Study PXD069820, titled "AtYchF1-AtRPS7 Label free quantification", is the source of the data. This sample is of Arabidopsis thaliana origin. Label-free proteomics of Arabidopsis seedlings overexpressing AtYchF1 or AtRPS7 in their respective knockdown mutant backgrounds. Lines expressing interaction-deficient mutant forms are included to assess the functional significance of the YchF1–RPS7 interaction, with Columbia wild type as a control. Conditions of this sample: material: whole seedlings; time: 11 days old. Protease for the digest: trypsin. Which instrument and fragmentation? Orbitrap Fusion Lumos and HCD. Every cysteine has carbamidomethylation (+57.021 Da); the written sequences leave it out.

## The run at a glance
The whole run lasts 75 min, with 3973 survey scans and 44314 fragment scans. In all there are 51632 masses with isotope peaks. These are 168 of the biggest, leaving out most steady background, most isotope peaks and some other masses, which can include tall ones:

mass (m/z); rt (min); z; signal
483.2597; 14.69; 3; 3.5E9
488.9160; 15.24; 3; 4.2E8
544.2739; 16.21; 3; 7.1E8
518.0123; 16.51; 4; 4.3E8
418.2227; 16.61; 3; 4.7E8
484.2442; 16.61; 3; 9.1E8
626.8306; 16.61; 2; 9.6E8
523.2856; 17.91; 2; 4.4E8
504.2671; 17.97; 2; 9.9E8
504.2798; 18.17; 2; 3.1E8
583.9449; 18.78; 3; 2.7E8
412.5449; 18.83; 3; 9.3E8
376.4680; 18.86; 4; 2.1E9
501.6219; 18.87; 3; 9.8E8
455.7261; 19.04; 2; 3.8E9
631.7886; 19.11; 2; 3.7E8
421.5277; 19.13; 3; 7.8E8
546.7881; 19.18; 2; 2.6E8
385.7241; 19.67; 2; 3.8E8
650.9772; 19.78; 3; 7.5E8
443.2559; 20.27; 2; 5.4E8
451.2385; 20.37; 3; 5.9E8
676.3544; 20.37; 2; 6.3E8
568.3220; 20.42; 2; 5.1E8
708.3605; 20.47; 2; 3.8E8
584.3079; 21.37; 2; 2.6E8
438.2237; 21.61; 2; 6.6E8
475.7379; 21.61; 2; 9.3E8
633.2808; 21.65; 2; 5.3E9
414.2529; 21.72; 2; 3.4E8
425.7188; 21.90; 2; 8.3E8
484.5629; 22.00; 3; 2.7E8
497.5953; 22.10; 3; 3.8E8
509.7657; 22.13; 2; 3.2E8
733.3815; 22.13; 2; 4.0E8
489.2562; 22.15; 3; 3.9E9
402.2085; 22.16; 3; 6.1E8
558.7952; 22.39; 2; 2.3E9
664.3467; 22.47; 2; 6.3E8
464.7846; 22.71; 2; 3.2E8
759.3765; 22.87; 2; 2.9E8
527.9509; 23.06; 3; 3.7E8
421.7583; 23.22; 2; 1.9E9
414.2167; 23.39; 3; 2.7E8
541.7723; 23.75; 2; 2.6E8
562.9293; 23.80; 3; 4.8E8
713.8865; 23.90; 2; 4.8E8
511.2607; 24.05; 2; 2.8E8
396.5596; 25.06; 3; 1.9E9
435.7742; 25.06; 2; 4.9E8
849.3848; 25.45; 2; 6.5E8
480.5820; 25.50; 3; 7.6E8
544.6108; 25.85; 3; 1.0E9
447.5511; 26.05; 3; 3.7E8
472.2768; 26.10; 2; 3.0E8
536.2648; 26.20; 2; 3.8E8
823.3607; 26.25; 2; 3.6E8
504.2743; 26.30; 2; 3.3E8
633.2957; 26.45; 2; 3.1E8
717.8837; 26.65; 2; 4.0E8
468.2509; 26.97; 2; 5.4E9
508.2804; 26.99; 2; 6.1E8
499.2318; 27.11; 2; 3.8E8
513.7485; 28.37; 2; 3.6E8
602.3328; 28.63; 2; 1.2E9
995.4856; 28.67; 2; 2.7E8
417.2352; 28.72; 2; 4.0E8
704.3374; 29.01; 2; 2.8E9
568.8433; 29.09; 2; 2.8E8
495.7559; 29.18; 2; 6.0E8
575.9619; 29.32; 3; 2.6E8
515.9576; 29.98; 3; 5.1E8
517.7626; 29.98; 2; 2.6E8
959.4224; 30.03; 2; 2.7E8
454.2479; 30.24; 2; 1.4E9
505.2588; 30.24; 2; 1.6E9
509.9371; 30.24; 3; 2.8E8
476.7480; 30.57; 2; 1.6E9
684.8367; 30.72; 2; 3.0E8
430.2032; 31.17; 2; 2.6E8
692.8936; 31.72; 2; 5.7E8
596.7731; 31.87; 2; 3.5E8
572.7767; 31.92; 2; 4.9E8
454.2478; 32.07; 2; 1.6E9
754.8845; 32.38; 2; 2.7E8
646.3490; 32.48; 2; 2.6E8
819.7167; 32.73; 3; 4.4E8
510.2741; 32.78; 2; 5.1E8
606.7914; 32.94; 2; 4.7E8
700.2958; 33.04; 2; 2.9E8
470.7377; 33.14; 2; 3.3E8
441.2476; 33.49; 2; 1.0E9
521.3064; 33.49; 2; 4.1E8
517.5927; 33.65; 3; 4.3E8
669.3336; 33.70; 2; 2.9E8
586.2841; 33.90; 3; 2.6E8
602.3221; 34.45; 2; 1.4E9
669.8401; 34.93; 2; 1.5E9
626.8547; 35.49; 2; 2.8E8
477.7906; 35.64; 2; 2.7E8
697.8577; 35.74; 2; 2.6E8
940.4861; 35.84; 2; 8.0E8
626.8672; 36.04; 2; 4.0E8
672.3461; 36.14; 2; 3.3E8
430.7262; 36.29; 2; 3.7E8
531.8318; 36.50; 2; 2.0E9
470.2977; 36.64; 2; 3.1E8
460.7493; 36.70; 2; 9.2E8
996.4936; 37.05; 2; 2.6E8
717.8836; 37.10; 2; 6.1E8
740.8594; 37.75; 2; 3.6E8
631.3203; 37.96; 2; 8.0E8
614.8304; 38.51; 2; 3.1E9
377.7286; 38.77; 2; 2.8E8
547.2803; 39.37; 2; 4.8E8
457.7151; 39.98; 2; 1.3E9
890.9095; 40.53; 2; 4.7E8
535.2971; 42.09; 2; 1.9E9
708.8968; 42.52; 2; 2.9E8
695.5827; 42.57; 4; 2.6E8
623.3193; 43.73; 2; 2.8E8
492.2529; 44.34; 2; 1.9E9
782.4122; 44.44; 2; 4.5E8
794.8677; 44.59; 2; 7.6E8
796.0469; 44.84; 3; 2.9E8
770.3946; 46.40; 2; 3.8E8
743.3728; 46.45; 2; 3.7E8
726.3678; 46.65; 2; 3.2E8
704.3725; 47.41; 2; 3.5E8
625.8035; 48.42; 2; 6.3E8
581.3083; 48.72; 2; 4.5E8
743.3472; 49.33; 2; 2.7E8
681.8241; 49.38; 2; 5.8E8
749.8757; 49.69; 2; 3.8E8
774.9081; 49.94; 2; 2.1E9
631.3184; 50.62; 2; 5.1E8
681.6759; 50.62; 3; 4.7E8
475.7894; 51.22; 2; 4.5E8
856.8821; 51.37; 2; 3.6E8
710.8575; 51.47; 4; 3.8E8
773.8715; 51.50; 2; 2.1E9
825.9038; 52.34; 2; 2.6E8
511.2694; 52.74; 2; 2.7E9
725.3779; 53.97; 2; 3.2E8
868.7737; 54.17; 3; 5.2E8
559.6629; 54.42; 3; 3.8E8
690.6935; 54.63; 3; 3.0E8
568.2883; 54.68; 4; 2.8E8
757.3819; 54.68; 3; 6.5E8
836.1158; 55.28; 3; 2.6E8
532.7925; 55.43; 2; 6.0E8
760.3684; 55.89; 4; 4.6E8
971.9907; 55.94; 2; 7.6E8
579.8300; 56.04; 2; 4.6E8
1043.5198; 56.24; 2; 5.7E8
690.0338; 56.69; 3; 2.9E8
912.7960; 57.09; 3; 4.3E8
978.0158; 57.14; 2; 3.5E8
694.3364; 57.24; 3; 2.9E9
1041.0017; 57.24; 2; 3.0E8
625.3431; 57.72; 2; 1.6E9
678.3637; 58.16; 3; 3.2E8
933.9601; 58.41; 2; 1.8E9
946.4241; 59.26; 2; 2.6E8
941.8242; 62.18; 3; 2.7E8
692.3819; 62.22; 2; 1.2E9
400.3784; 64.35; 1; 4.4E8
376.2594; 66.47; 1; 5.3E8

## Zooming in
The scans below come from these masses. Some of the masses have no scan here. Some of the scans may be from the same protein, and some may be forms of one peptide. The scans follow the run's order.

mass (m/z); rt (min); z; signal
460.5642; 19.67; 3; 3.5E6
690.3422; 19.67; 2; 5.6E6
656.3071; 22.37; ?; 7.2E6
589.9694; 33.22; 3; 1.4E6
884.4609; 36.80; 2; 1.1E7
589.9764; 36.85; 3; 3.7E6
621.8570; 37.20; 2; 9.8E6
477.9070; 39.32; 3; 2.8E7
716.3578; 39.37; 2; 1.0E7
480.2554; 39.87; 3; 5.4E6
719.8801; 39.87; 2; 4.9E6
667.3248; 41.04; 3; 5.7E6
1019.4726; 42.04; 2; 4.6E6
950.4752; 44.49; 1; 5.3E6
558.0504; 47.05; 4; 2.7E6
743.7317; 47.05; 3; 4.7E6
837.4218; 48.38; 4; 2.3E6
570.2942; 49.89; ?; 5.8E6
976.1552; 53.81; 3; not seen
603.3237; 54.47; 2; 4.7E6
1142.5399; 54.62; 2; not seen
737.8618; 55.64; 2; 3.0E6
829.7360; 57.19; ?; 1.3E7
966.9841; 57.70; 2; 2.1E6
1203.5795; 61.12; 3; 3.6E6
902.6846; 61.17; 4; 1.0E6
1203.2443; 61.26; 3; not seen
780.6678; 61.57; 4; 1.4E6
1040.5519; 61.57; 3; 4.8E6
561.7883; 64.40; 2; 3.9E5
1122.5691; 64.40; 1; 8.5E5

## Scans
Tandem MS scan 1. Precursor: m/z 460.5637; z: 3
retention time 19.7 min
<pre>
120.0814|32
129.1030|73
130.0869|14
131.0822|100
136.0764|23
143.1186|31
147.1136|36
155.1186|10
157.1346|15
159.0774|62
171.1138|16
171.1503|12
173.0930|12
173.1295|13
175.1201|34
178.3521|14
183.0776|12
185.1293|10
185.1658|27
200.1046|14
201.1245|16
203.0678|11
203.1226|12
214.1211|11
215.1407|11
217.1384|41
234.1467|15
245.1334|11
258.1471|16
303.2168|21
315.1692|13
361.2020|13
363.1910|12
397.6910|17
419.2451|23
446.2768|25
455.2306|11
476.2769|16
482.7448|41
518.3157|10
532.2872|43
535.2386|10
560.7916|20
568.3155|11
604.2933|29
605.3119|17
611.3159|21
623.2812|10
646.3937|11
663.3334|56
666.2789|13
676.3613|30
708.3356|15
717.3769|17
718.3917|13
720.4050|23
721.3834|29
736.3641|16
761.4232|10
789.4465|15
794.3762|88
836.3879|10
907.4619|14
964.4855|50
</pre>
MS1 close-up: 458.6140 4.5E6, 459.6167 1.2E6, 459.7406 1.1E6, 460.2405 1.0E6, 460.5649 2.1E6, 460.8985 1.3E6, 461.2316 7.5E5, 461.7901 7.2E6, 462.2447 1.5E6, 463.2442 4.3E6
Proposed peptide: SATGVGIMMNDRK
Confidence: very high
Lower-ranked matches: -
Source protein: Alcohol dehydrogenase class-3 (ADH2, Q96533)
Interpreted peaks: 129.1030 y1-H2O; 130.0869 y1-NH3; 131.0822 a2; 143.1186 internal GI-CO; 147.1136 y1; 159.0774 b2; 171.1138 internal GI; 173.0930 internal AT; 214.1211 internal GVG; 217.1384 internal IM-CO; 245.1334 internal IM; 258.1471 internal TGV; 303.2168 y2; 315.1692 internal TGVG; 397.6910 y6++; 455.2306 b6-H2O; 482.7448 y8++; 532.2872 y4; 560.7916 y10++; 568.3155 b7-H2O; 611.3159 y11++; 663.3334 y5; 794.3762 y6; 907.4619 y7; 964.4855 y8

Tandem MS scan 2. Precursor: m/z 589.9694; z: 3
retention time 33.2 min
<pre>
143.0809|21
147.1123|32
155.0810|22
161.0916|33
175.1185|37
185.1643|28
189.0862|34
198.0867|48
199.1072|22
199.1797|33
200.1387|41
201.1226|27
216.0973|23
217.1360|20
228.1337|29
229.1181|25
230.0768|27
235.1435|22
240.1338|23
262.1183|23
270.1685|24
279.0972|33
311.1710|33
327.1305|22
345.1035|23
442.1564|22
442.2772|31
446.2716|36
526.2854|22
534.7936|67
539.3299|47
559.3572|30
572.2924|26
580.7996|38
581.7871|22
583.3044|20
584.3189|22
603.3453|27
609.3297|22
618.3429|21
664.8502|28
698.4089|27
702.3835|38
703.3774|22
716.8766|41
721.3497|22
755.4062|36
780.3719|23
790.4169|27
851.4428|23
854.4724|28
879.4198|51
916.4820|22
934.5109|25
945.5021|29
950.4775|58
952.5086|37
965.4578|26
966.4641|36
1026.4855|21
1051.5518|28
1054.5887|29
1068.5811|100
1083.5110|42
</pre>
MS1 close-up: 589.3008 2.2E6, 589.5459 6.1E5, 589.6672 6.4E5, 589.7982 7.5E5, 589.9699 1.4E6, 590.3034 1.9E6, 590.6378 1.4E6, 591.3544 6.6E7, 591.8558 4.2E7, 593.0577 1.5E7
Proposed peptide: STFSQYTVVHDVSVAK
Confidence: very high
Lower-ranked matches: -
Source protein: Alcohol dehydrogenase class-3 (ADH2, Q96533)
Interpreted peaks: 147.1123 y1; 161.0916 a2; 189.0862 b2; 200.1387 y2-H2O; 201.1226 y2-NH3; 609.3297 y11++; 618.3429 y6; 664.8502 y12-NH3++; 716.8766 y13++; 755.4062 y7; 790.4169 y14++; 854.4724 y8; 1054.5887 y10

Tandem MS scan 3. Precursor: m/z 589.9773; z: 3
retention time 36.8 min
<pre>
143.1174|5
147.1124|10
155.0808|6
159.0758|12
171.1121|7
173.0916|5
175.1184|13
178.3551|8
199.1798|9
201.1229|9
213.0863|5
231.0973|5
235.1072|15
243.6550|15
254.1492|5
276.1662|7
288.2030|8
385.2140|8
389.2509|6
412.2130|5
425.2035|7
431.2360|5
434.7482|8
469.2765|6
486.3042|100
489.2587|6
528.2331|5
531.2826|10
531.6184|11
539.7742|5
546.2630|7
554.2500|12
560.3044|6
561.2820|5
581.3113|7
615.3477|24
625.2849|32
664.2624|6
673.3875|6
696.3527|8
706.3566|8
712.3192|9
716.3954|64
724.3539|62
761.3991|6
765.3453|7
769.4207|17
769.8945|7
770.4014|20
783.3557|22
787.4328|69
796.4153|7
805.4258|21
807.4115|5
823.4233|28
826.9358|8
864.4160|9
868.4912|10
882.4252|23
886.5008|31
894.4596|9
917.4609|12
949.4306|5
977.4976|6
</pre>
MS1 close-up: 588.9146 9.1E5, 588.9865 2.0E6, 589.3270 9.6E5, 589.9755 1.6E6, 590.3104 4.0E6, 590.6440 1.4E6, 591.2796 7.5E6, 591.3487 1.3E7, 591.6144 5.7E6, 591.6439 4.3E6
Proposed peptide: ASPPTEEAVVATEPLTR
Confidence: very high
Lower-ranked matches: -
Source protein: Glutamate--cysteine ligase, chloroplastic (GSH1, P46309)
Interpreted peaks: 143.1174 internal AV-CO; 155.0808 internal AT-H2O; 159.0758 b2; 171.1121 internal AV; 173.0916 internal AT; 175.1184 y1; 213.0863 internal TE-H2O; 231.0973 internal TE; 243.6550 y4++; 276.1662 y2; 385.2140 y7-H2O++; 389.2509 y3; 425.2035 internal PPTE; 434.7482 y8-H2O++; 469.2765 y4-NH3; 486.3042 y4; 528.2331 internal PTEEA; 554.2500 internal PPTEE; 615.3477 y5; 625.2849 internal PPTEEA; 712.3192 b7; 716.3954 y6; 765.3453 b8-H2O; 769.4207 y7-H2O; 770.4014 y7-NH3; 783.3557 b8; 787.4328 y7; 796.4153 y15-H2O++; 805.4258 y15++; 864.4160 b9-H2O; 868.4912 y8-H2O; 882.4252 b9; 886.5008 y8

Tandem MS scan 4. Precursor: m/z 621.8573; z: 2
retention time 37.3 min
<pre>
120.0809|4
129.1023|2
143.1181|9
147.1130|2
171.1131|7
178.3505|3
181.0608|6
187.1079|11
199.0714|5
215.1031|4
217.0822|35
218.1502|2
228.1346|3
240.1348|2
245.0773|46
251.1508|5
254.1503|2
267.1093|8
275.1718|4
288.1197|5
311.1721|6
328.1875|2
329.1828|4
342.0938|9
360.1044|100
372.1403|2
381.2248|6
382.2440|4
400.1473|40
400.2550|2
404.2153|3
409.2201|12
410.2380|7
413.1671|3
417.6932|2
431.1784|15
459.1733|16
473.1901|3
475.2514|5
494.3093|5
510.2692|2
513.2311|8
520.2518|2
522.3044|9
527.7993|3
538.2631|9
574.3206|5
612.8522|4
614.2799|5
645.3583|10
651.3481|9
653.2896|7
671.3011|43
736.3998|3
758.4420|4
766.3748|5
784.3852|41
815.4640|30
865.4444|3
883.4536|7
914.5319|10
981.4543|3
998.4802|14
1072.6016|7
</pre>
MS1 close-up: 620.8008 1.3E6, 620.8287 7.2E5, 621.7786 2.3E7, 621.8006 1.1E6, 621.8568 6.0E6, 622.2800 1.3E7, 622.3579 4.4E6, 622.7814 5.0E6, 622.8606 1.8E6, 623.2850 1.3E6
Proposed peptide: GLGTVGLAVAEGAK
Confidence: very high
Lower-ranked matches: -
Source protein: Alcohol dehydrogenase class-3 (ADH2, Q96533)
Interpreted peaks: 129.1023 y1-H2O; 143.1181 a2; 147.1130 y1; 171.1131 b2; 218.1502 y2; 228.1346 b3; 275.1718 y3; 311.1721 b4-H2O; 329.1828 b4; 404.2153 y4; 410.2380 b5-H2O; 475.2514 y5; 527.7993 y12-H2O++; 574.3206 y6; 612.8522 prec-H2O++; 645.3583 y7; 758.4420 y8; 815.4640 y9; 914.5319 y10; 1072.6016 y12

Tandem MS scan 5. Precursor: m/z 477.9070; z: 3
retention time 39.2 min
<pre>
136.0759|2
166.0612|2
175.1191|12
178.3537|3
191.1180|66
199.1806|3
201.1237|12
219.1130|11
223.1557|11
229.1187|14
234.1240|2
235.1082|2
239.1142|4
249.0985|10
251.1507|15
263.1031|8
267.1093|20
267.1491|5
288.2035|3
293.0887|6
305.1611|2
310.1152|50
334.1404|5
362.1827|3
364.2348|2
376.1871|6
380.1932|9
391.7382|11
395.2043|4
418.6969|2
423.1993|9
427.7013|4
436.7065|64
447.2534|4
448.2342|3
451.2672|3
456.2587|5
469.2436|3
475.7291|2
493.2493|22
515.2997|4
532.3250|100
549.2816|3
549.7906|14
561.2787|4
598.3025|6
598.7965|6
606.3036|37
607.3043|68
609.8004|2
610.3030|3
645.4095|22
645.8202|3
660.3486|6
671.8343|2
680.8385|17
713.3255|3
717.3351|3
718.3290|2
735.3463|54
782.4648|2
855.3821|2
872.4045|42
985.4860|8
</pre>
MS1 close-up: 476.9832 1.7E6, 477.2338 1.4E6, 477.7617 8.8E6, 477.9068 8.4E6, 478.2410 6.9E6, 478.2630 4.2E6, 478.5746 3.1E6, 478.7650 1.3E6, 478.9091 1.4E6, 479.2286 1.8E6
Proposed peptide: AFDLLHEGTCLR
Confidence: very high
Lower-ranked matches: -
Source protein: Alcohol dehydrogenase class-3 (ADH2, Q96533)
Interpreted peaks: 175.1191 y1; 191.1180 a2; 201.1237 internal DL-CO; 219.1130 b2; 223.1557 internal LH-CO; 229.1187 internal DL; 235.1082 internal FD-CO; 239.1142 internal HE-CO; 249.0985 internal HE-H2O; 251.1507 internal LH; 263.1031 internal FD; 267.1093 internal HE; 288.2035 y2; 334.1404 b3; 362.1827 internal LHE-H2O; 364.2348 internal LLH; 376.1871 internal FDL; 380.1932 internal LHE; 427.7013 y7-H2O++; 436.7065 y7++; 448.2342 y3; 493.2493 y8++; 549.2816 y4; 549.7906 y9++; 598.3025 y10-H2O++; 598.7965 y10-NH3++; 606.3036 y5; 607.3043 y10++; 671.8343 y11-H2O++; 680.8385 y11++; 717.3351 y6-H2O; 735.3463 y6; 855.3821 y7-NH3; 872.4045 y7; 985.4860 y8

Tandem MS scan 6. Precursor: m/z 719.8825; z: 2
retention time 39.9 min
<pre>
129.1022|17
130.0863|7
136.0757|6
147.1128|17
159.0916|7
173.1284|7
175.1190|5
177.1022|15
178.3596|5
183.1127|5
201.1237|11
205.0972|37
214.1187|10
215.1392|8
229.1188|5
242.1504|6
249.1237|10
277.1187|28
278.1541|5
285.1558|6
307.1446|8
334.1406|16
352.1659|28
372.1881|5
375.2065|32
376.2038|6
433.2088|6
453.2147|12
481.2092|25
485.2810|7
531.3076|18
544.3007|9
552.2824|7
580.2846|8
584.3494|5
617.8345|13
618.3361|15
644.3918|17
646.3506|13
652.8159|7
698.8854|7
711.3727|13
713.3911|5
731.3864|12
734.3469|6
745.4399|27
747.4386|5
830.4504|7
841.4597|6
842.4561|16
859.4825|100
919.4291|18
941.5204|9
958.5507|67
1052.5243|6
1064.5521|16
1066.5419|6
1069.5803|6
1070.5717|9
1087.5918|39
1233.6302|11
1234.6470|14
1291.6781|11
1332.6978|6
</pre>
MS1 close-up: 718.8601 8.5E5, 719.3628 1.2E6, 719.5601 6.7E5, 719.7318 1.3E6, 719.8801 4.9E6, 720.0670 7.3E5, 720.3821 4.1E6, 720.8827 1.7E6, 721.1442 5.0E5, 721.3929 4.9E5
Proposed peptide: FGFEVNTLRPMK
Confidence: very high
Lower-ranked matches: -
Source protein: Glutamate--cysteine ligase, chloroplastic (GSH1, P46309)
Interpreted peaks: 129.1022 y1-H2O; 130.0863 y1-NH3; 147.1128 y1; 177.1022 a2; 201.1237 internal EV-CO; 205.0972 b2; 214.1187 internal VN; 215.1392 internal TL; 229.1188 internal EV; 249.1237 internal FE-CO; 277.1187 internal FE; 278.1541 y2; 334.1406 internal GFE; 352.1659 b3; 375.2065 y3; 433.2088 internal GFEV; 453.2147 a4; 481.2092 b4; 485.2810 internal NTLR; 531.3076 y4; 544.3007 y9++; 617.8345 y10++; 618.3361 y10++ isotope; 644.3918 y5; 646.3506 y11++; 711.3727 prec-NH3++; 745.4399 y6; 842.4561 y7-NH3; 859.4825 y7; 941.5204 y8-NH3; 958.5507 y8; 1064.5521 b9; 1069.5803 y9-H2O; 1070.5717 y9-NH3; 1087.5918 y9; 1291.6781 y11

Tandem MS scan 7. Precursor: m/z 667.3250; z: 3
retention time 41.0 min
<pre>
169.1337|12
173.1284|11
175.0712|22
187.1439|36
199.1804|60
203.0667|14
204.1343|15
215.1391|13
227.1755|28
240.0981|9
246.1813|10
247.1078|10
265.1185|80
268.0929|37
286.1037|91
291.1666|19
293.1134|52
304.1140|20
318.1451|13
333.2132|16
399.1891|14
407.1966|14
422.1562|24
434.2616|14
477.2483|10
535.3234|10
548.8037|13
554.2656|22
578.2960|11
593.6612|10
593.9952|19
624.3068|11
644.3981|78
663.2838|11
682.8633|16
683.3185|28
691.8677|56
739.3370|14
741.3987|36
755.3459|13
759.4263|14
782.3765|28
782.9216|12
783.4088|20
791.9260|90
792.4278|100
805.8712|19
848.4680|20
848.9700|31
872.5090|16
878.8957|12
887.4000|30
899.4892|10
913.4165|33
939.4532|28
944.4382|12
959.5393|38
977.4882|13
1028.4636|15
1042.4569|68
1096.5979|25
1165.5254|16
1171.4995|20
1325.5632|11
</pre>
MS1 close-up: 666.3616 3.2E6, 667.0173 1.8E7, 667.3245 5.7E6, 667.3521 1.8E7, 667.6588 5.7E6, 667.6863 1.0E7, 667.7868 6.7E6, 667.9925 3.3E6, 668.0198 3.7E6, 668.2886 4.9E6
Proposed peptide: ILYTALCHTDAYTWSGK
Confidence: very high
Lower-ranked matches: -
Source protein: Alcohol dehydrogenase class-3 (ADH2, Q96533)
Interpreted peaks: 199.1804 a2; 204.1343 y2; 227.1755 b2; 291.1666 y3; 477.2483 y4; 578.2960 y5; 663.2838 y11++; 755.3459 y13++; 805.8712 y14++; 878.8957 y15-NH3++; 887.4000 y15++; 1028.4636 y9; 1165.5254 y10; 1325.5632 y11
Another precursor seems to contribute: DSTITVGTQHSLDPLTSVK (3+, m/z 667.02): 203.0667 b2; 246.1813 y2; 304.1140 b3; 333.2132 y3; 434.2616 y4; 644.3981 y6; 759.4263 y7; 872.5090 y8; 959.5393 y9; 1096.5979 y10

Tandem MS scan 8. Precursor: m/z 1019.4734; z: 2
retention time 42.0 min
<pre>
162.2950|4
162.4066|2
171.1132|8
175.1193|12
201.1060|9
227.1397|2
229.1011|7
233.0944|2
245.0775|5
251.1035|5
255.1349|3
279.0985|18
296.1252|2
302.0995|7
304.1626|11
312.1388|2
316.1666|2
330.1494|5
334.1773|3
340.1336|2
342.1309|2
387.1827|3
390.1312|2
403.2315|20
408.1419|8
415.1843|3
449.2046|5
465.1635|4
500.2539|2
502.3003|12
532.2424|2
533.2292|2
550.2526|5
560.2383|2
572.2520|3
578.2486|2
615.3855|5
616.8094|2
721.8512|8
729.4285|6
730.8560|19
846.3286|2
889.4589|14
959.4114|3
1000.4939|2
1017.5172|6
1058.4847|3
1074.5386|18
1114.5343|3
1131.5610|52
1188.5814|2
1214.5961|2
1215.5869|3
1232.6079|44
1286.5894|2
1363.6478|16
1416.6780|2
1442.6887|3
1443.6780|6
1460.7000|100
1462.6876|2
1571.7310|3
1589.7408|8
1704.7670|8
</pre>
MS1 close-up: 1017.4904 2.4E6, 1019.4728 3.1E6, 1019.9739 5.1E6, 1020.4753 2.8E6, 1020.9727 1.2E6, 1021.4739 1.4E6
Proposed peptide: GIYDEPMTGGQCNLVVER
Confidence: very high
Lower-ranked matches: -
Source protein: Profilin-2 (PRF2, Q42418)
Interpreted peaks: 171.1132 b2; 175.1193 y1; 201.1060 internal PM-CO; 229.1011 internal PM; 233.0944 internal MT; 245.0775 internal DE; 251.1035 internal YD-CO; 279.0985 internal YD; 304.1626 y2; 312.1388 internal PMT-H2O; 316.1666 b3-H2O; 330.1494 internal PMT; 334.1773 b3; 342.1309 internal DEP; 390.1312 internal YDE-H2O; 403.2315 y3; 408.1419 internal YDE; 449.2046 b4; 502.3003 y4; 550.2526 a5; 560.2383 b5-H2O; 572.2520 internal PMTGGQ; 578.2486 b5; 615.3855 y5; 616.8094 y11++; 721.8512 y13-H2O++; 729.4285 y6; 730.8560 y13++; 889.4589 y7; 1000.4939 y8-NH3; 1017.5172 y8; 1074.5386 y9; 1114.5343 y10-NH3; 1131.5610 y10; 1214.5961 y11-H2O; 1215.5869 y11-NH3; 1232.6079 y11; 1363.6478 y12; 1442.6887 y13-H2O; 1443.6780 y13-NH3; 1460.7000 y13; 1571.7310 y14-H2O; 1589.7408 y14; 1704.7670 y15

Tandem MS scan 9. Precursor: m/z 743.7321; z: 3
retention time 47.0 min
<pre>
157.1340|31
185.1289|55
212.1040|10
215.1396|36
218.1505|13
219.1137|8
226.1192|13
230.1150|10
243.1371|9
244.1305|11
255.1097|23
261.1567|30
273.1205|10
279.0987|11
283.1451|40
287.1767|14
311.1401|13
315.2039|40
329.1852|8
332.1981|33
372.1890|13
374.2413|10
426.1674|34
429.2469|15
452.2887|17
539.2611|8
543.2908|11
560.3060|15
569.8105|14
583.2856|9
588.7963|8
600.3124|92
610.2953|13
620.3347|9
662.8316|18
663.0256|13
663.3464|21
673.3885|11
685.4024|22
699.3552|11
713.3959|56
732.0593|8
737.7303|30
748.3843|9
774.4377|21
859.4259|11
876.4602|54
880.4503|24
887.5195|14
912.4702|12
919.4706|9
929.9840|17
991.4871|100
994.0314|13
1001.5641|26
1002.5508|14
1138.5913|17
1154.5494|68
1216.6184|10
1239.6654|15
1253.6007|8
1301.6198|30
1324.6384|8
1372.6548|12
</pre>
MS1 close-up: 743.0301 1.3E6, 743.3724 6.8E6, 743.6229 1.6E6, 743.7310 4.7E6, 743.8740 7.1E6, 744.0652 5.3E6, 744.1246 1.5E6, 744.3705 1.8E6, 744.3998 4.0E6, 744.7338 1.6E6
Proposed peptide: EIKVDEYITHNLTLGEINK
Confidence: very high
Lower-ranked matches: -
Source protein: Alcohol dehydrogenase class-3 (ADH2, Q96533)
Interpreted peaks: 215.1396 a2; 243.1371 b2; 244.1305 y2-NH3; 261.1567 y2; 329.1852 internal NLT; 374.2413 y3; 452.2887 b4-H2O; 560.3060 y5; 569.8105 y10++; 620.3347 y11++; 662.8316 b11-H2O++; 663.0256 y17+++; 673.3885 y6; 737.7303 prec-H2O+++; 774.4377 y7; 859.4259 b7-H2O; 880.4503 y15++; 887.5195 y8; 919.4706 b16-H2O++; 929.9840 y16++; 994.0314 y17++; 1001.5641 y9; 1239.6654 y11
Another precursor seems to contribute: LAFYDYIGNNPAK (2+, m/z 743.37): 185.1289 b2; 218.1505 y2; 315.2039 y3; 332.1981 b3; 429.2469 y4; 543.2908 y5; 600.3124 y6; 713.3959 y7; 876.4602 y8; 991.4871 y9; 1154.5494 y10; 1301.6198 y11; 1372.6548 y12

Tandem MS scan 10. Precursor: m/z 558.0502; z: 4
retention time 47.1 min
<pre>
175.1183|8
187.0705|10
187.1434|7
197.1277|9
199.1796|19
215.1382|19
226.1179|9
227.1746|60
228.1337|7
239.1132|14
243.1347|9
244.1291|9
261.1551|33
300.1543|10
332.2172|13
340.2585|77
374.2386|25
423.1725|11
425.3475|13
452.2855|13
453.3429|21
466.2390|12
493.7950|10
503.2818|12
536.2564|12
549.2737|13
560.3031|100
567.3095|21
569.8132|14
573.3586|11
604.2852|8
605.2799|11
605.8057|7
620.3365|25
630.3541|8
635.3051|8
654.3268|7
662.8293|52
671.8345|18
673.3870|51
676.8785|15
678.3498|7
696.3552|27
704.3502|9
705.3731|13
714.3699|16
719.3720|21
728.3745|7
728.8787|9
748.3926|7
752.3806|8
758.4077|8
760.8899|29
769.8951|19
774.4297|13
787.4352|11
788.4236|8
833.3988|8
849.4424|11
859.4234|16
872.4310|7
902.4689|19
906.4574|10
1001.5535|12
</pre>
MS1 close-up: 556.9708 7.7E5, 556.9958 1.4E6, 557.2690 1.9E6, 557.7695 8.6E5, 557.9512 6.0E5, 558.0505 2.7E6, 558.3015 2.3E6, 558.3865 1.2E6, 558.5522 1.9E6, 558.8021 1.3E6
The same neutral mass as scan 9, in a different charge state and at about the same time. The peaks in common include that scan's y2, y3, y5, y6, y7, y9, y10++ and y11++.
Proposed peptide: EIKVDEYITHNLTLGEINK
Confidence: very high
Lower-ranked matches: -
Source protein: Alcohol dehydrogenase class-3 (ADH2, Q96533)
Interpreted peaks: 187.0705 internal GE; 215.1382 a2; 228.1337 internal NL; 239.1132 internal TH; 243.1347 b2; 244.1291 y2-NH3; 261.1551 y2; 300.1543 internal LGE; 374.2386 y3; 452.2855 b4-H2O; 466.2390 internal ITHN; 503.2818 y4; 560.3031 y5; 567.3095 b5-H2O; 569.8132 y10++; 605.8057 b10-H2O++; 620.3365 y11++; 662.8293 b11-H2O++; 671.8345 b11++; 673.3870 y6; 676.8785 y12++; 696.3552 b6-H2O; 714.3699 b6; 719.3720 b12-H2O++; 728.3745 b12++; 728.8787 b12++ isotope; 758.4077 y13++; 769.8951 b13-H2O++; 774.4297 y7; 859.4234 b7-H2O; 1001.5535 y9

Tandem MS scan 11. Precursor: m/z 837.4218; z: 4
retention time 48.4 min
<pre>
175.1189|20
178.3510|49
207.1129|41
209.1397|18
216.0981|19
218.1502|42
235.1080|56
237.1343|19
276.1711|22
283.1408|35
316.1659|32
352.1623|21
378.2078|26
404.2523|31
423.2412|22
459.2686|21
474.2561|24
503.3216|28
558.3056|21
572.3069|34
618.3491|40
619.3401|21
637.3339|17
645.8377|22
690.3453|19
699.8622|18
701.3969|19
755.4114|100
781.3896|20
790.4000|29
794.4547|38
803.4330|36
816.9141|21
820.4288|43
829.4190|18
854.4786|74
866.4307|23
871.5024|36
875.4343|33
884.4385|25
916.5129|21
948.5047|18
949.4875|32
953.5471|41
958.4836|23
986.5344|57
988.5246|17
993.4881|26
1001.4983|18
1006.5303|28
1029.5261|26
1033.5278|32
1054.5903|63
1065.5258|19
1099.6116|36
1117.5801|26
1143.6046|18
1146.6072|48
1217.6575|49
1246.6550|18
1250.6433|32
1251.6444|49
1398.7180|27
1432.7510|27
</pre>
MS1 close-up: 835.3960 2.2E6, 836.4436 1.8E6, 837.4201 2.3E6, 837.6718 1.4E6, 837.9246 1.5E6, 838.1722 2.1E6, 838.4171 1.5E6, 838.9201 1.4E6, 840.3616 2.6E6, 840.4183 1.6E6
Against scan 2, this peptide measures about 1578.77 Da heavier. Shared peaks include scan 2's y6, y7, y8 and y10.
Proposed peptide: FSVNGKPIYHFMGTSTFSQYTVVHDVSVAK
Confidence: very high
Lower-ranked matches: -
Source protein: Alcohol dehydrogenase class-3 (ADH2, Q96533)
Interpreted peaks: 207.1129 a2; 209.1397 internal VH-CO; 216.0981 internal SQ; 218.1502 y2; 235.1080 b2; 237.1343 internal VH; 316.1659 b3-H2O; 352.1623 internal VHD; 378.2078 y7++; 404.2523 y4; 503.3216 y5; 572.3069 b10++; 618.3491 y6; 637.3339 b11-NH3++; 645.8377 b11++; 755.4114 y7; 781.3896 b14-H2O++; 790.4000 b14++; 854.4786 y8; 875.4343 b16-H2O++; 884.4385 b16++; 953.5471 y9; 988.5246 b9-H2O; 1001.4983 b18++; 1006.5303 b9; 1054.5903 y10; 1065.5258 b19++; 1143.6046 b10; 1217.6575 y11; 1432.7510 y13

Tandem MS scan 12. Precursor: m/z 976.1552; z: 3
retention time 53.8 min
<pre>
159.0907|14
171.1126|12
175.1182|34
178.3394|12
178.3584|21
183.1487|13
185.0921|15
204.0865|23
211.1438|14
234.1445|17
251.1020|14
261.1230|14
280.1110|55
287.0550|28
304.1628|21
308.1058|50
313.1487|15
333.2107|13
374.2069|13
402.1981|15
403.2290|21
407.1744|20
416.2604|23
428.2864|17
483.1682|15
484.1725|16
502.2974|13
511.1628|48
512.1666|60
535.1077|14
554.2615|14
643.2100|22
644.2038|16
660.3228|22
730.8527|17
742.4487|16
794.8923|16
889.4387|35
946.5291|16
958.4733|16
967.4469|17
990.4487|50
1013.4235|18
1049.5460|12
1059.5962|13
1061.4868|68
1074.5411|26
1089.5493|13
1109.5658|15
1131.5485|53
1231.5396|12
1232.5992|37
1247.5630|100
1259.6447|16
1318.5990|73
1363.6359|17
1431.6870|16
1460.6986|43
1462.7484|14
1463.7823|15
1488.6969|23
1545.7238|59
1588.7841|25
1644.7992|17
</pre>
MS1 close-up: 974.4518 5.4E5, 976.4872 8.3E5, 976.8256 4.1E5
Compared with scan 8, this peptide measures about 888.51 Da heavier. Recurring here: scan 8's y4, y7, y9, y10, y11, y12, y13 and y13++.
Proposed peptide: KTTQALVFGIYDEPMTGGQCNLVVER
Confidence: high
Lower-ranked matches: -
Source protein: Profilin-2 (PRF2, Q42418)
Interpreted peaks: 175.1182 y1; 304.1628 y2; 402.1981 internal TTQA; 403.2290 y3; 502.2974 y4; 730.8527 y13++; 742.4487 b7; 889.4387 y7; 946.5291 b9; 1074.5411 y9; 1131.5485 y10; 1232.5992 y11; 1363.6359 y12; 1460.6986 y13

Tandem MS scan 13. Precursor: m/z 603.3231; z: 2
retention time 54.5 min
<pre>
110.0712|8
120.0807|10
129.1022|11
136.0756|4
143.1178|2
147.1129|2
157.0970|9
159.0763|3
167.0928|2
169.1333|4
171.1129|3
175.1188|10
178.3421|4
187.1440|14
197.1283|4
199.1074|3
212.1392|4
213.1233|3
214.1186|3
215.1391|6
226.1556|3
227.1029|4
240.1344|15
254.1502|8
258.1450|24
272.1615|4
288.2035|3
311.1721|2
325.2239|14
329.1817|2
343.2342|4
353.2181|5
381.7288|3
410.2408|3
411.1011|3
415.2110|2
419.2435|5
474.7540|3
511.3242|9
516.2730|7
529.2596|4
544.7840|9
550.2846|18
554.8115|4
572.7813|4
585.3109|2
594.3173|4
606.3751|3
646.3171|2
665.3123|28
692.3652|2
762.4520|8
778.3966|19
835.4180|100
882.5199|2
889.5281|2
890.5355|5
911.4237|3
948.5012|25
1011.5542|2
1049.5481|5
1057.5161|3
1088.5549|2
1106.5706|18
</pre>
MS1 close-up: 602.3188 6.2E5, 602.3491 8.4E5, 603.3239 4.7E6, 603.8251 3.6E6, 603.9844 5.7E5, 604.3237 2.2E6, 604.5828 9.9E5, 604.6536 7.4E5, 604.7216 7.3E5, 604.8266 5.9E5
Proposed peptide: VGTLGLDMMLR
Confidence: very high
Lower-ranked matches: -
Source protein: Glutamate--cysteine ligase, chloroplastic (GSH1, P46309)
Interpreted peaks: 129.1022 a2; 143.1178 internal LG-CO; 157.0970 b2; 159.0763 internal GT; 171.1129 internal LG; 175.1188 y1; 187.1440 internal TL-CO; 197.1283 internal TL-H2O; 215.1391 internal TL; 240.1344 b3-H2O; 254.1502 internal GTL-H2O; 258.1450 b3; 272.1615 internal GTL; 288.2035 y2; 329.1817 internal GTLG; 353.2181 b4-H2O; 410.2408 b5-H2O; 419.2435 y3; 474.7540 y8++; 516.2730 y9-H2O++; 544.7840 y10-H2O++; 550.2846 y4; 594.3173 prec-H2O++; 665.3123 y5; 778.3966 y6; 835.4180 y7; 948.5012 y8; 1049.5481 y9; 1088.5549 y10-H2O; 1106.5706 y10

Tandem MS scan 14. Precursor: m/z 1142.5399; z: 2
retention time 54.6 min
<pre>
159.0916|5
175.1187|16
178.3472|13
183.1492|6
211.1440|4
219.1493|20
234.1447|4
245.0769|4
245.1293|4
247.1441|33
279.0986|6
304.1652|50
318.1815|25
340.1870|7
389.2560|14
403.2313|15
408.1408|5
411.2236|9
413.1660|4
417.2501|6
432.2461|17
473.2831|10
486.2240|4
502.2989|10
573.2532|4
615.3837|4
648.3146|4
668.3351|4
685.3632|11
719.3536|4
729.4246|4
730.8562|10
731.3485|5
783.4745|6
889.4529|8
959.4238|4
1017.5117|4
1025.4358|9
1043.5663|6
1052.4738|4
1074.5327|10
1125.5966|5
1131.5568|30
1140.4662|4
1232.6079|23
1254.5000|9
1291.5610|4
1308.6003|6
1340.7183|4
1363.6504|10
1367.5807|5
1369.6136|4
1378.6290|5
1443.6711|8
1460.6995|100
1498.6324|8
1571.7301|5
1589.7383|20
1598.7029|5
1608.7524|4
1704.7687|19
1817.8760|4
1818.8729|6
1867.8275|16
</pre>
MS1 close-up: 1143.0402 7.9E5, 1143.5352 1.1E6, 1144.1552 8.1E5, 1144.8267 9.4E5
Against scan 8, this peptide measures about 246.13 Da heavier. Recurring here: that scan's y9, y10, y11, y12, y13, y13++, y14 and y15. Shifted by that mass: that scan's b2 to 417.2501 (b4 here).
Proposed peptide: VFGIYDEPMTGGQCNLVVER
Confidence: very high
Lower-ranked matches: -
Source protein: Profilin-2 (PRF2, Q42418)
Interpreted peaks: 175.1187 y1; 219.1493 a2; 245.0769 internal DE; 247.1441 b2; 279.0986 internal YD; 304.1652 b3; 318.1815 internal FGI; 389.2560 a4; 403.2313 y3; 408.1408 internal YDE; 417.2501 b4; 502.2989 y4; 615.3837 y5; 729.4246 y6; 730.8562 y13++; 889.4529 y7; 1017.5117 y8; 1052.4738 b9; 1074.5327 y9; 1131.5568 y10; 1232.6079 y11; 1363.6504 y12; 1443.6711 y13-NH3; 1460.6995 y13; 1571.7301 y14-H2O; 1589.7383 y14; 1704.7687 y15; 1867.8275 y16

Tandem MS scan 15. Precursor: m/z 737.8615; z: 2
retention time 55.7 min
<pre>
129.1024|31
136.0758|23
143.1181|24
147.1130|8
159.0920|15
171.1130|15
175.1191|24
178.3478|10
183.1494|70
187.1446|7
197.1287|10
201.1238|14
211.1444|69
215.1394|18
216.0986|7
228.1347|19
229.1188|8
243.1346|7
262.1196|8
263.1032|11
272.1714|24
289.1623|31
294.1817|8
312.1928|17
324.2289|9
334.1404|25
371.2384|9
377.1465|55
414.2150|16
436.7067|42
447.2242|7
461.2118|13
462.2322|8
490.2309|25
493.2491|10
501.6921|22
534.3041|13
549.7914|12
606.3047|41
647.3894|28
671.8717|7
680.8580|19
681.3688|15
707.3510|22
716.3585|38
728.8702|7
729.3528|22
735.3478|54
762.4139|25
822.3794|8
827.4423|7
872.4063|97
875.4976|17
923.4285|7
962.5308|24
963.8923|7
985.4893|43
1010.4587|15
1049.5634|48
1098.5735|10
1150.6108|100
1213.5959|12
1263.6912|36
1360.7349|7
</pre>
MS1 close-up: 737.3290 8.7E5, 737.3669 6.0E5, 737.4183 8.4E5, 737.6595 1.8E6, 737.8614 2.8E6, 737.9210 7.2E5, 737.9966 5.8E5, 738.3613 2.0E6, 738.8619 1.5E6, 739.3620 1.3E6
Relative to scan 5, the neutral mass is about 43.01 Da heavier. The peaks in common include that scan's y1, y5, y6, y7, y7++, y8, y8++ and y9++. Moved by the same mass: scan 5's b2 to 262.1196, b3 to 377.1465.
Proposed peptide: [+43.0058]-AFDLLHEGTCLR
Confidence: high
Lower-ranked matches: -
Source protein: Alcohol dehydrogenase class-3 (ADH2, Q96533)
Interpreted peaks: 175.1191 y1; 262.1196 b2; 377.1465 b3; 436.7067 y7++; 462.2322 a4; 490.2309 b4; 493.2491 y8++; 549.7914 y9++; 606.3047 y5; 729.3528 prec-NH3++; 735.3478 y6; 872.4063 y7; 985.4893 y8; 1098.5735 y9; 1213.5959 y10

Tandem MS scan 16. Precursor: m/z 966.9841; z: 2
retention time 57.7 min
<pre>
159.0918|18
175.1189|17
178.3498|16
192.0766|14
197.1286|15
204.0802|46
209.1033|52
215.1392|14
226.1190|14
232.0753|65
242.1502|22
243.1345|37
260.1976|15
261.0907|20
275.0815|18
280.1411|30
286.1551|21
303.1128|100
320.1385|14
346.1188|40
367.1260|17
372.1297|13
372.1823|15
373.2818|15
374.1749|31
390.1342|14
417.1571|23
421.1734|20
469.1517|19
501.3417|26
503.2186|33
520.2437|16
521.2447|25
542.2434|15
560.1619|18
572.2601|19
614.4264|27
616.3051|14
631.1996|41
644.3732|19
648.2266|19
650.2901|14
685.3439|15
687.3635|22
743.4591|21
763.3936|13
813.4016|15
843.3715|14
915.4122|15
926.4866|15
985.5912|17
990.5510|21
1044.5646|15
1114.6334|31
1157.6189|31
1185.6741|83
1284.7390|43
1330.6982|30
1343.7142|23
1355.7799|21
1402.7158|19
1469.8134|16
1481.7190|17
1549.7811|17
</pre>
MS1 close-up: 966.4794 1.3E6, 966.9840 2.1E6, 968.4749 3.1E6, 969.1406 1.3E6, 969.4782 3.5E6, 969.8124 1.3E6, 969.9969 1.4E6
Proposed peptide: CAACNAVAEELELQLLK with an M+1 precursor
Confidence: very high
Lower-ranked matches: -
Source protein: Uncharacterized protein T8D8.4 (T8D8.4, Q9C8E9)
Interpreted peaks: 204.0802 a2; 232.0753 b2; 242.1502 internal AVA; 260.1976 y2; 303.1128 b3; 346.1188 internal ACN; 373.2818 y3; 417.1571 internal AACN; 501.3417 y4; 560.1619 b5-NH3; 614.4264 y5; 631.1996 b6-NH3; 648.2266 b6; 743.4591 y6; 985.5912 y8; 1114.6334 y9; 1185.6741 y10; 1284.7390 y11; 1355.7799 y12; 1469.8134 y13

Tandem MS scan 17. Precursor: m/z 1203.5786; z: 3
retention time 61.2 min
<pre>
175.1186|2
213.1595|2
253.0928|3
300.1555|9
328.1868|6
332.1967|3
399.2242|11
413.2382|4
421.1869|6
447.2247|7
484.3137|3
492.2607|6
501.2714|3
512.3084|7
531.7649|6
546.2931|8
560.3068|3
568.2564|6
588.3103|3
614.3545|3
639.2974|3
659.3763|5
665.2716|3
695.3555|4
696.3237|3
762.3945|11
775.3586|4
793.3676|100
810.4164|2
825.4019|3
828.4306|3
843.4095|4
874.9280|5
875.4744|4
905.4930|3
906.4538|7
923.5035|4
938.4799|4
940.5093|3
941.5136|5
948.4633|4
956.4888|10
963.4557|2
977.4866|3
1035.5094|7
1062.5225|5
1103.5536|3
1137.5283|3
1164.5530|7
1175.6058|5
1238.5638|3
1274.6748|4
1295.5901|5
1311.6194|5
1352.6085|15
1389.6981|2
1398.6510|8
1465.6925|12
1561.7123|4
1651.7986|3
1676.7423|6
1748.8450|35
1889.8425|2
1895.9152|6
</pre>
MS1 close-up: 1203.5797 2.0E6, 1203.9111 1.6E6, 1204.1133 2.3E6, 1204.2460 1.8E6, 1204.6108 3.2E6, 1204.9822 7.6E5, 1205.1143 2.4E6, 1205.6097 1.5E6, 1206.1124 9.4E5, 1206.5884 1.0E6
Proposed peptide: DHDKPIQEVIVDLTDGGVDYSFECIGNVSVMR with an M+1 precursor
Confidence: very high
Lower-ranked matches: -
Source protein: Alcohol dehydrogenase class-3 (ADH2, Q96533)
Interpreted peaks: 175.1186 y1; 253.0928 b2; 328.1868 internal IVD; 492.2607 y4; 531.7649 b9++; 588.3103 b10++; 695.3555 b12++; 762.3945 y7; 875.4744 y8; 963.4557 b8; 1035.5094 y9; 1062.5225 b9; 1164.5530 y10; 1175.6058 b10; 1274.6748 b11; 1311.6194 y11; 1389.6981 b12; 1398.6510 y12; 1561.7123 y13; 1676.7423 y14; 1889.8425 y17

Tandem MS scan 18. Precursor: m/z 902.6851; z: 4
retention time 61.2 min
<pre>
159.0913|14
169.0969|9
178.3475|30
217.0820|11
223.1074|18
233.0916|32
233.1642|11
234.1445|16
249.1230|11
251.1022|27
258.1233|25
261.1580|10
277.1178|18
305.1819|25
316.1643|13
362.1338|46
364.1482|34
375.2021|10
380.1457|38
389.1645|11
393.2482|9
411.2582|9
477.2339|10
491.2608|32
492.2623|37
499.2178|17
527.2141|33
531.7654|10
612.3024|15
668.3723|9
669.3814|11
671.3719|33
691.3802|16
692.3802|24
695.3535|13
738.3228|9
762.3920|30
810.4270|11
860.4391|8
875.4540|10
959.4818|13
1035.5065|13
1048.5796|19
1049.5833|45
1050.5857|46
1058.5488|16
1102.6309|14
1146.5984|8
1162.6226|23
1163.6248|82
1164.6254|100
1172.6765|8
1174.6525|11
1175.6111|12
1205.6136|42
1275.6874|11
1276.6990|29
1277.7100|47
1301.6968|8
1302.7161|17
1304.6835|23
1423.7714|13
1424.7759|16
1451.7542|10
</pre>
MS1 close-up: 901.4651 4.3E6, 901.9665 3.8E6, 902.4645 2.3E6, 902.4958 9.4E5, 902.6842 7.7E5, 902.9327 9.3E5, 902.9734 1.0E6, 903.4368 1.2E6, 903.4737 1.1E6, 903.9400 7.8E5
Proposed peptide: DHDKPIQEVIVDLTDGGVDYSFECIGNVSVMR
Confidence: low
Lower-ranked matches: -
Source protein: Alcohol dehydrogenase class-3 (ADH2, Q96533), if the peptide is right
Interpreted peaks: 492.2623 y4; 531.7654 b9++; 695.3535 b12++; 762.3920 y7; 1035.5065 y9; 1175.6111 b10
Another precursor seems to contribute: YSEFINFPISLWASK (2+, m/z 901.47): 234.1445 y2; 251.1022 b2; 305.1819 y3; 380.1457 b3; 491.2608 y4; 527.2141 b4; 691.3802 y6; 1048.5796 y9; 1162.6226 y10

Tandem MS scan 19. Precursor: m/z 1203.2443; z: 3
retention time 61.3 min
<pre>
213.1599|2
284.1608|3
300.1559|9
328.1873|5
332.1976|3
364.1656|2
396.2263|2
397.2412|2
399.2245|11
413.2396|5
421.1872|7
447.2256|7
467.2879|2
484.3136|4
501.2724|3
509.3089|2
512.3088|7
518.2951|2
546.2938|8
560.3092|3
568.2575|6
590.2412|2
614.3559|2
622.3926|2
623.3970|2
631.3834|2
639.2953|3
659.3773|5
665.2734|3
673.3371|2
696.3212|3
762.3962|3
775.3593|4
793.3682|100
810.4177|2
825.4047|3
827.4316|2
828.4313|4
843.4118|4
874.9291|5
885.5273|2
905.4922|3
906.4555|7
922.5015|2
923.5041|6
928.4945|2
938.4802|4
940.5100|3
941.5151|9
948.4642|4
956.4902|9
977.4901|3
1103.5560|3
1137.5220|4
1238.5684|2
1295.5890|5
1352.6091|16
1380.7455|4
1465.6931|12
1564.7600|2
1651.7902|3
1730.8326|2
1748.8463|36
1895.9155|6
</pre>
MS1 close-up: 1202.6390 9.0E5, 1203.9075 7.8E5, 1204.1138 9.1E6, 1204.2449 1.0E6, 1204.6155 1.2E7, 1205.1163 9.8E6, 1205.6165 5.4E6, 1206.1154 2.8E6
Proposed peptide: DHDKPIQEVIVDLTDGGVDYSFECIGNVSVMR
Confidence: low
Lower-ranked matches: -
Source protein: Alcohol dehydrogenase class-3 (ADH2, Q96533), if the peptide is right
Interpreted peaks: 762.3962 y7; 1651.7902 b30++
Another precursor seems to contribute: VLDALFPSVLGGTCAIPGAFGCGK (2+, m/z 1204.11): 213.1599 b2; 328.1873 b3; 364.1656 y3; 399.2245 b4; 421.1872 y4; 512.3088 b5; 568.2575 y5; 639.2953 y6; 659.3773 b6; 793.3682 y8; 906.4555 y9; 977.4901 y10; 1137.5220 y11; 1238.5684 y12; 1295.5890 y13; 1352.6091 y14; 1465.6931 y15; 1564.7600 y16; 1748.8463 y18; 1895.9155 y19

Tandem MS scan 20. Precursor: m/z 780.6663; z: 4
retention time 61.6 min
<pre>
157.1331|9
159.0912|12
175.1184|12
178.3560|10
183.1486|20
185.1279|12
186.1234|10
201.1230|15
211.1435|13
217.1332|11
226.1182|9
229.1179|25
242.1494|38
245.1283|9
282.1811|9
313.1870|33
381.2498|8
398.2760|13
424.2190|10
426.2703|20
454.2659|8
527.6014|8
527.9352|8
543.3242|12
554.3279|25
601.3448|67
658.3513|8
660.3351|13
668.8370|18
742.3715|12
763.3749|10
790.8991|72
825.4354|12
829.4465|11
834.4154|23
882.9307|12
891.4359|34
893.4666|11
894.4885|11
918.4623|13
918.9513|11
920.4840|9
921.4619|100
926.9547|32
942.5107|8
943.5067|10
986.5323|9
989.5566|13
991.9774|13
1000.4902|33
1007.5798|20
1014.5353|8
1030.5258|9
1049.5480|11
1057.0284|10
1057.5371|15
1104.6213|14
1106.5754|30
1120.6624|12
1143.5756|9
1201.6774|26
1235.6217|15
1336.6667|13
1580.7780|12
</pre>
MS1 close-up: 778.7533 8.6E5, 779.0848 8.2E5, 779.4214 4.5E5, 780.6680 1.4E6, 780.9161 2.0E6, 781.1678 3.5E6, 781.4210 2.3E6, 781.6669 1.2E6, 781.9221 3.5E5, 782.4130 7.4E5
Proposed peptide: AGLALQPIATALFANSPFTEGKPNGFLSMR
Confidence: very high
Lower-ranked matches: -
Source protein: Glutamate--cysteine ligase, chloroplastic (GSH1, P46309)
Interpreted peaks: 157.1331 internal LA-CO; 175.1184 y1; 183.1486 internal PI-CO; 185.1279 internal LA; 186.1234 internal GK; 201.1230 internal LS; 211.1435 internal PI; 226.1182 internal QP; 242.1494 b3; 245.1283 y4-NH3++; 282.1811 internal PIA; 313.1870 b4; 398.2760 a5; 426.2703 b5; 454.2659 internal PIATA; 527.6014 y14+++; 527.9352 y14+++ isotope; 554.3279 b6; 660.3351 internal PFTEGK; 668.8370 y12++; 742.3715 y13++; 790.8991 y14++; 834.4154 y15++; 882.9307 y16-NH3++; 891.4359 y16++; 921.4619 y8; 926.9547 y17++; 991.9774 y18-NH3++; 1000.4902 y18++; 1007.5798 b11; 1049.5480 y9; 1057.0284 y19++; 1057.5371 y19++ isotope; 1106.5754 y10; 1120.6624 b12; 1235.6217 y11; 1336.6667 y12; 1580.7780 y14

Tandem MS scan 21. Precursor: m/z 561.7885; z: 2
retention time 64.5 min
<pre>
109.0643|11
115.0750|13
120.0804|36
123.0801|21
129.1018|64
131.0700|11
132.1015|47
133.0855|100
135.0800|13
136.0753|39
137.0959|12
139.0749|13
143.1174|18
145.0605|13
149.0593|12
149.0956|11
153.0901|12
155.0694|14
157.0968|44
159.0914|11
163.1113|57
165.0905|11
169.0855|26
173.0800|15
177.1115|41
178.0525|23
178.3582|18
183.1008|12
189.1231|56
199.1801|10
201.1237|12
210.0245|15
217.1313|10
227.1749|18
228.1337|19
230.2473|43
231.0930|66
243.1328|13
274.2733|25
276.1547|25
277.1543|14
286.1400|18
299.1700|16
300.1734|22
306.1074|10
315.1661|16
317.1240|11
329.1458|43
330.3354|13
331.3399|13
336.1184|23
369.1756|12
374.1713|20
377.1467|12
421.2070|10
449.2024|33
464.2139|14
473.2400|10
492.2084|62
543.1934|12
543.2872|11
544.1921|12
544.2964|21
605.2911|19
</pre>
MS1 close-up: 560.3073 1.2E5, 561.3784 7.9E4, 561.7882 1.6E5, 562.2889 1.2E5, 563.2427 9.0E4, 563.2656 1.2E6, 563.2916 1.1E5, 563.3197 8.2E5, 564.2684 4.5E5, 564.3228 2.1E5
Proposed peptide: [+43.0058]-LGDYLIESGL
Confidence: high
Lower-ranked matches: -
Source protein: Profilin-2 (PRF2, Q42418)
Interpreted peaks: 129.1018 a1; 132.1015 y1; 136.0753 Y immonium; 157.0968 b1; 189.1231 y2; 276.1547 y3; 329.1458 b3; 336.1184 internal GDY; 449.2024 internal GDYL; 464.2139 a4; 492.2084 b4; 605.2911 b5

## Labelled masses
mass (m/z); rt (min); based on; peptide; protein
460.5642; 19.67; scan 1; SATGVGIMMNDRK; ADH2
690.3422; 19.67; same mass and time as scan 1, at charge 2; SATGVGIMMNDRK; ADH2
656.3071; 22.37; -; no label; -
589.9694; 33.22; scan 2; STFSQYTVVHDVSVAK; ADH2
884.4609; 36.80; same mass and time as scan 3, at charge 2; ASPPTEEAVVATEPLTR; GSH1
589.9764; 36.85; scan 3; ASPPTEEAVVATEPLTR; GSH1
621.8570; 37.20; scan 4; GLGTVGLAVAEGAK; ADH2
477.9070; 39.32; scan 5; AFDLLHEGTCLR; ADH2
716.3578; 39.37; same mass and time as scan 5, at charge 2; AFDLLHEGTCLR; ADH2
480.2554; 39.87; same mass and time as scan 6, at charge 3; FGFEVNTLRPMK; GSH1
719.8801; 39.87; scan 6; FGFEVNTLRPMK; GSH1
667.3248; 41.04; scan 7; ILYTALCHTDAYTWSGK; ADH2
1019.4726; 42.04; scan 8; GIYDEPMTGGQCNLVVER; PRF2
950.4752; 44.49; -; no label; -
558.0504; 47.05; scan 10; EIKVDEYITHNLTLGEINK; ADH2
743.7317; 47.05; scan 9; EIKVDEYITHNLTLGEINK; ADH2
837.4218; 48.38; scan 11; FSVNGKPIYHFMGTSTFSQYTVVHDVSVAK; ADH2
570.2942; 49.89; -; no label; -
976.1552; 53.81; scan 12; KTTQALVFGIYDEPMTGGQCNLVVER; PRF2
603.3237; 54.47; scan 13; VGTLGLDMMLR; GSH1
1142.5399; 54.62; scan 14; VFGIYDEPMTGGQCNLVVER; PRF2
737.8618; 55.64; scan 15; [+43.0058]-AFDLLHEGTCLR; ADH2
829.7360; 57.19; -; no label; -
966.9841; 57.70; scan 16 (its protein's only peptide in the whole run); CAACNAVAEELELQLLK with an M+1 precursor; T8D8.4 (rests on one peptide)
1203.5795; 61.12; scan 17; DHDKPIQEVIVDLTDGGVDYSFECIGNVSVMR with an M+1 precursor; ADH2
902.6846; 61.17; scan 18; DHDKPIQEVIVDLTDGGVDYSFECIGNVSVMR (uncertain); ADH2, if the peptide is right
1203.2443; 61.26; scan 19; DHDKPIQEVIVDLTDGGVDYSFECIGNVSVMR (uncertain); ADH2, if the peptide is right
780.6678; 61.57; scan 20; AGLALQPIATALFANSPFTEGKPNGFLSMR; GSH1
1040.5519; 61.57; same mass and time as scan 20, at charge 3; AGLALQPIATALFANSPFTEGKPNGFLSMR; GSH1
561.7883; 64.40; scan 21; [+43.0058]-LGDYLIESGL; PRF2
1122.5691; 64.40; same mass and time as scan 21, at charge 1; [+43.0058]-LGDYLIESGL; PRF2

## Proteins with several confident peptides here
- Scans 1, 2, 4, 5, 7, 9, 10, 11, 15 and 17: 8 peptides of Alcohol dehydrogenase class-3 (ADH2, Q96533). These scans cover residues 41-57, 118-130, 133-162, 202-215, 248-279 and 342-372 of its 379 residues. Scans 18 and 19 may belong here too.
- Scans 3, 6, 13 and 20: 4 peptides of Glutamate--cysteine ligase, chloroplastic (GSH1, P46309). These scans cover residues 75-91, 117-128, 239-249 and 271-300 of its 522 residues.
- Scans 8, 12, 14 and 21: 4 peptides of Profilin-2 (PRF2, Q42418). These scans cover residues 96-131 of its 131 residues.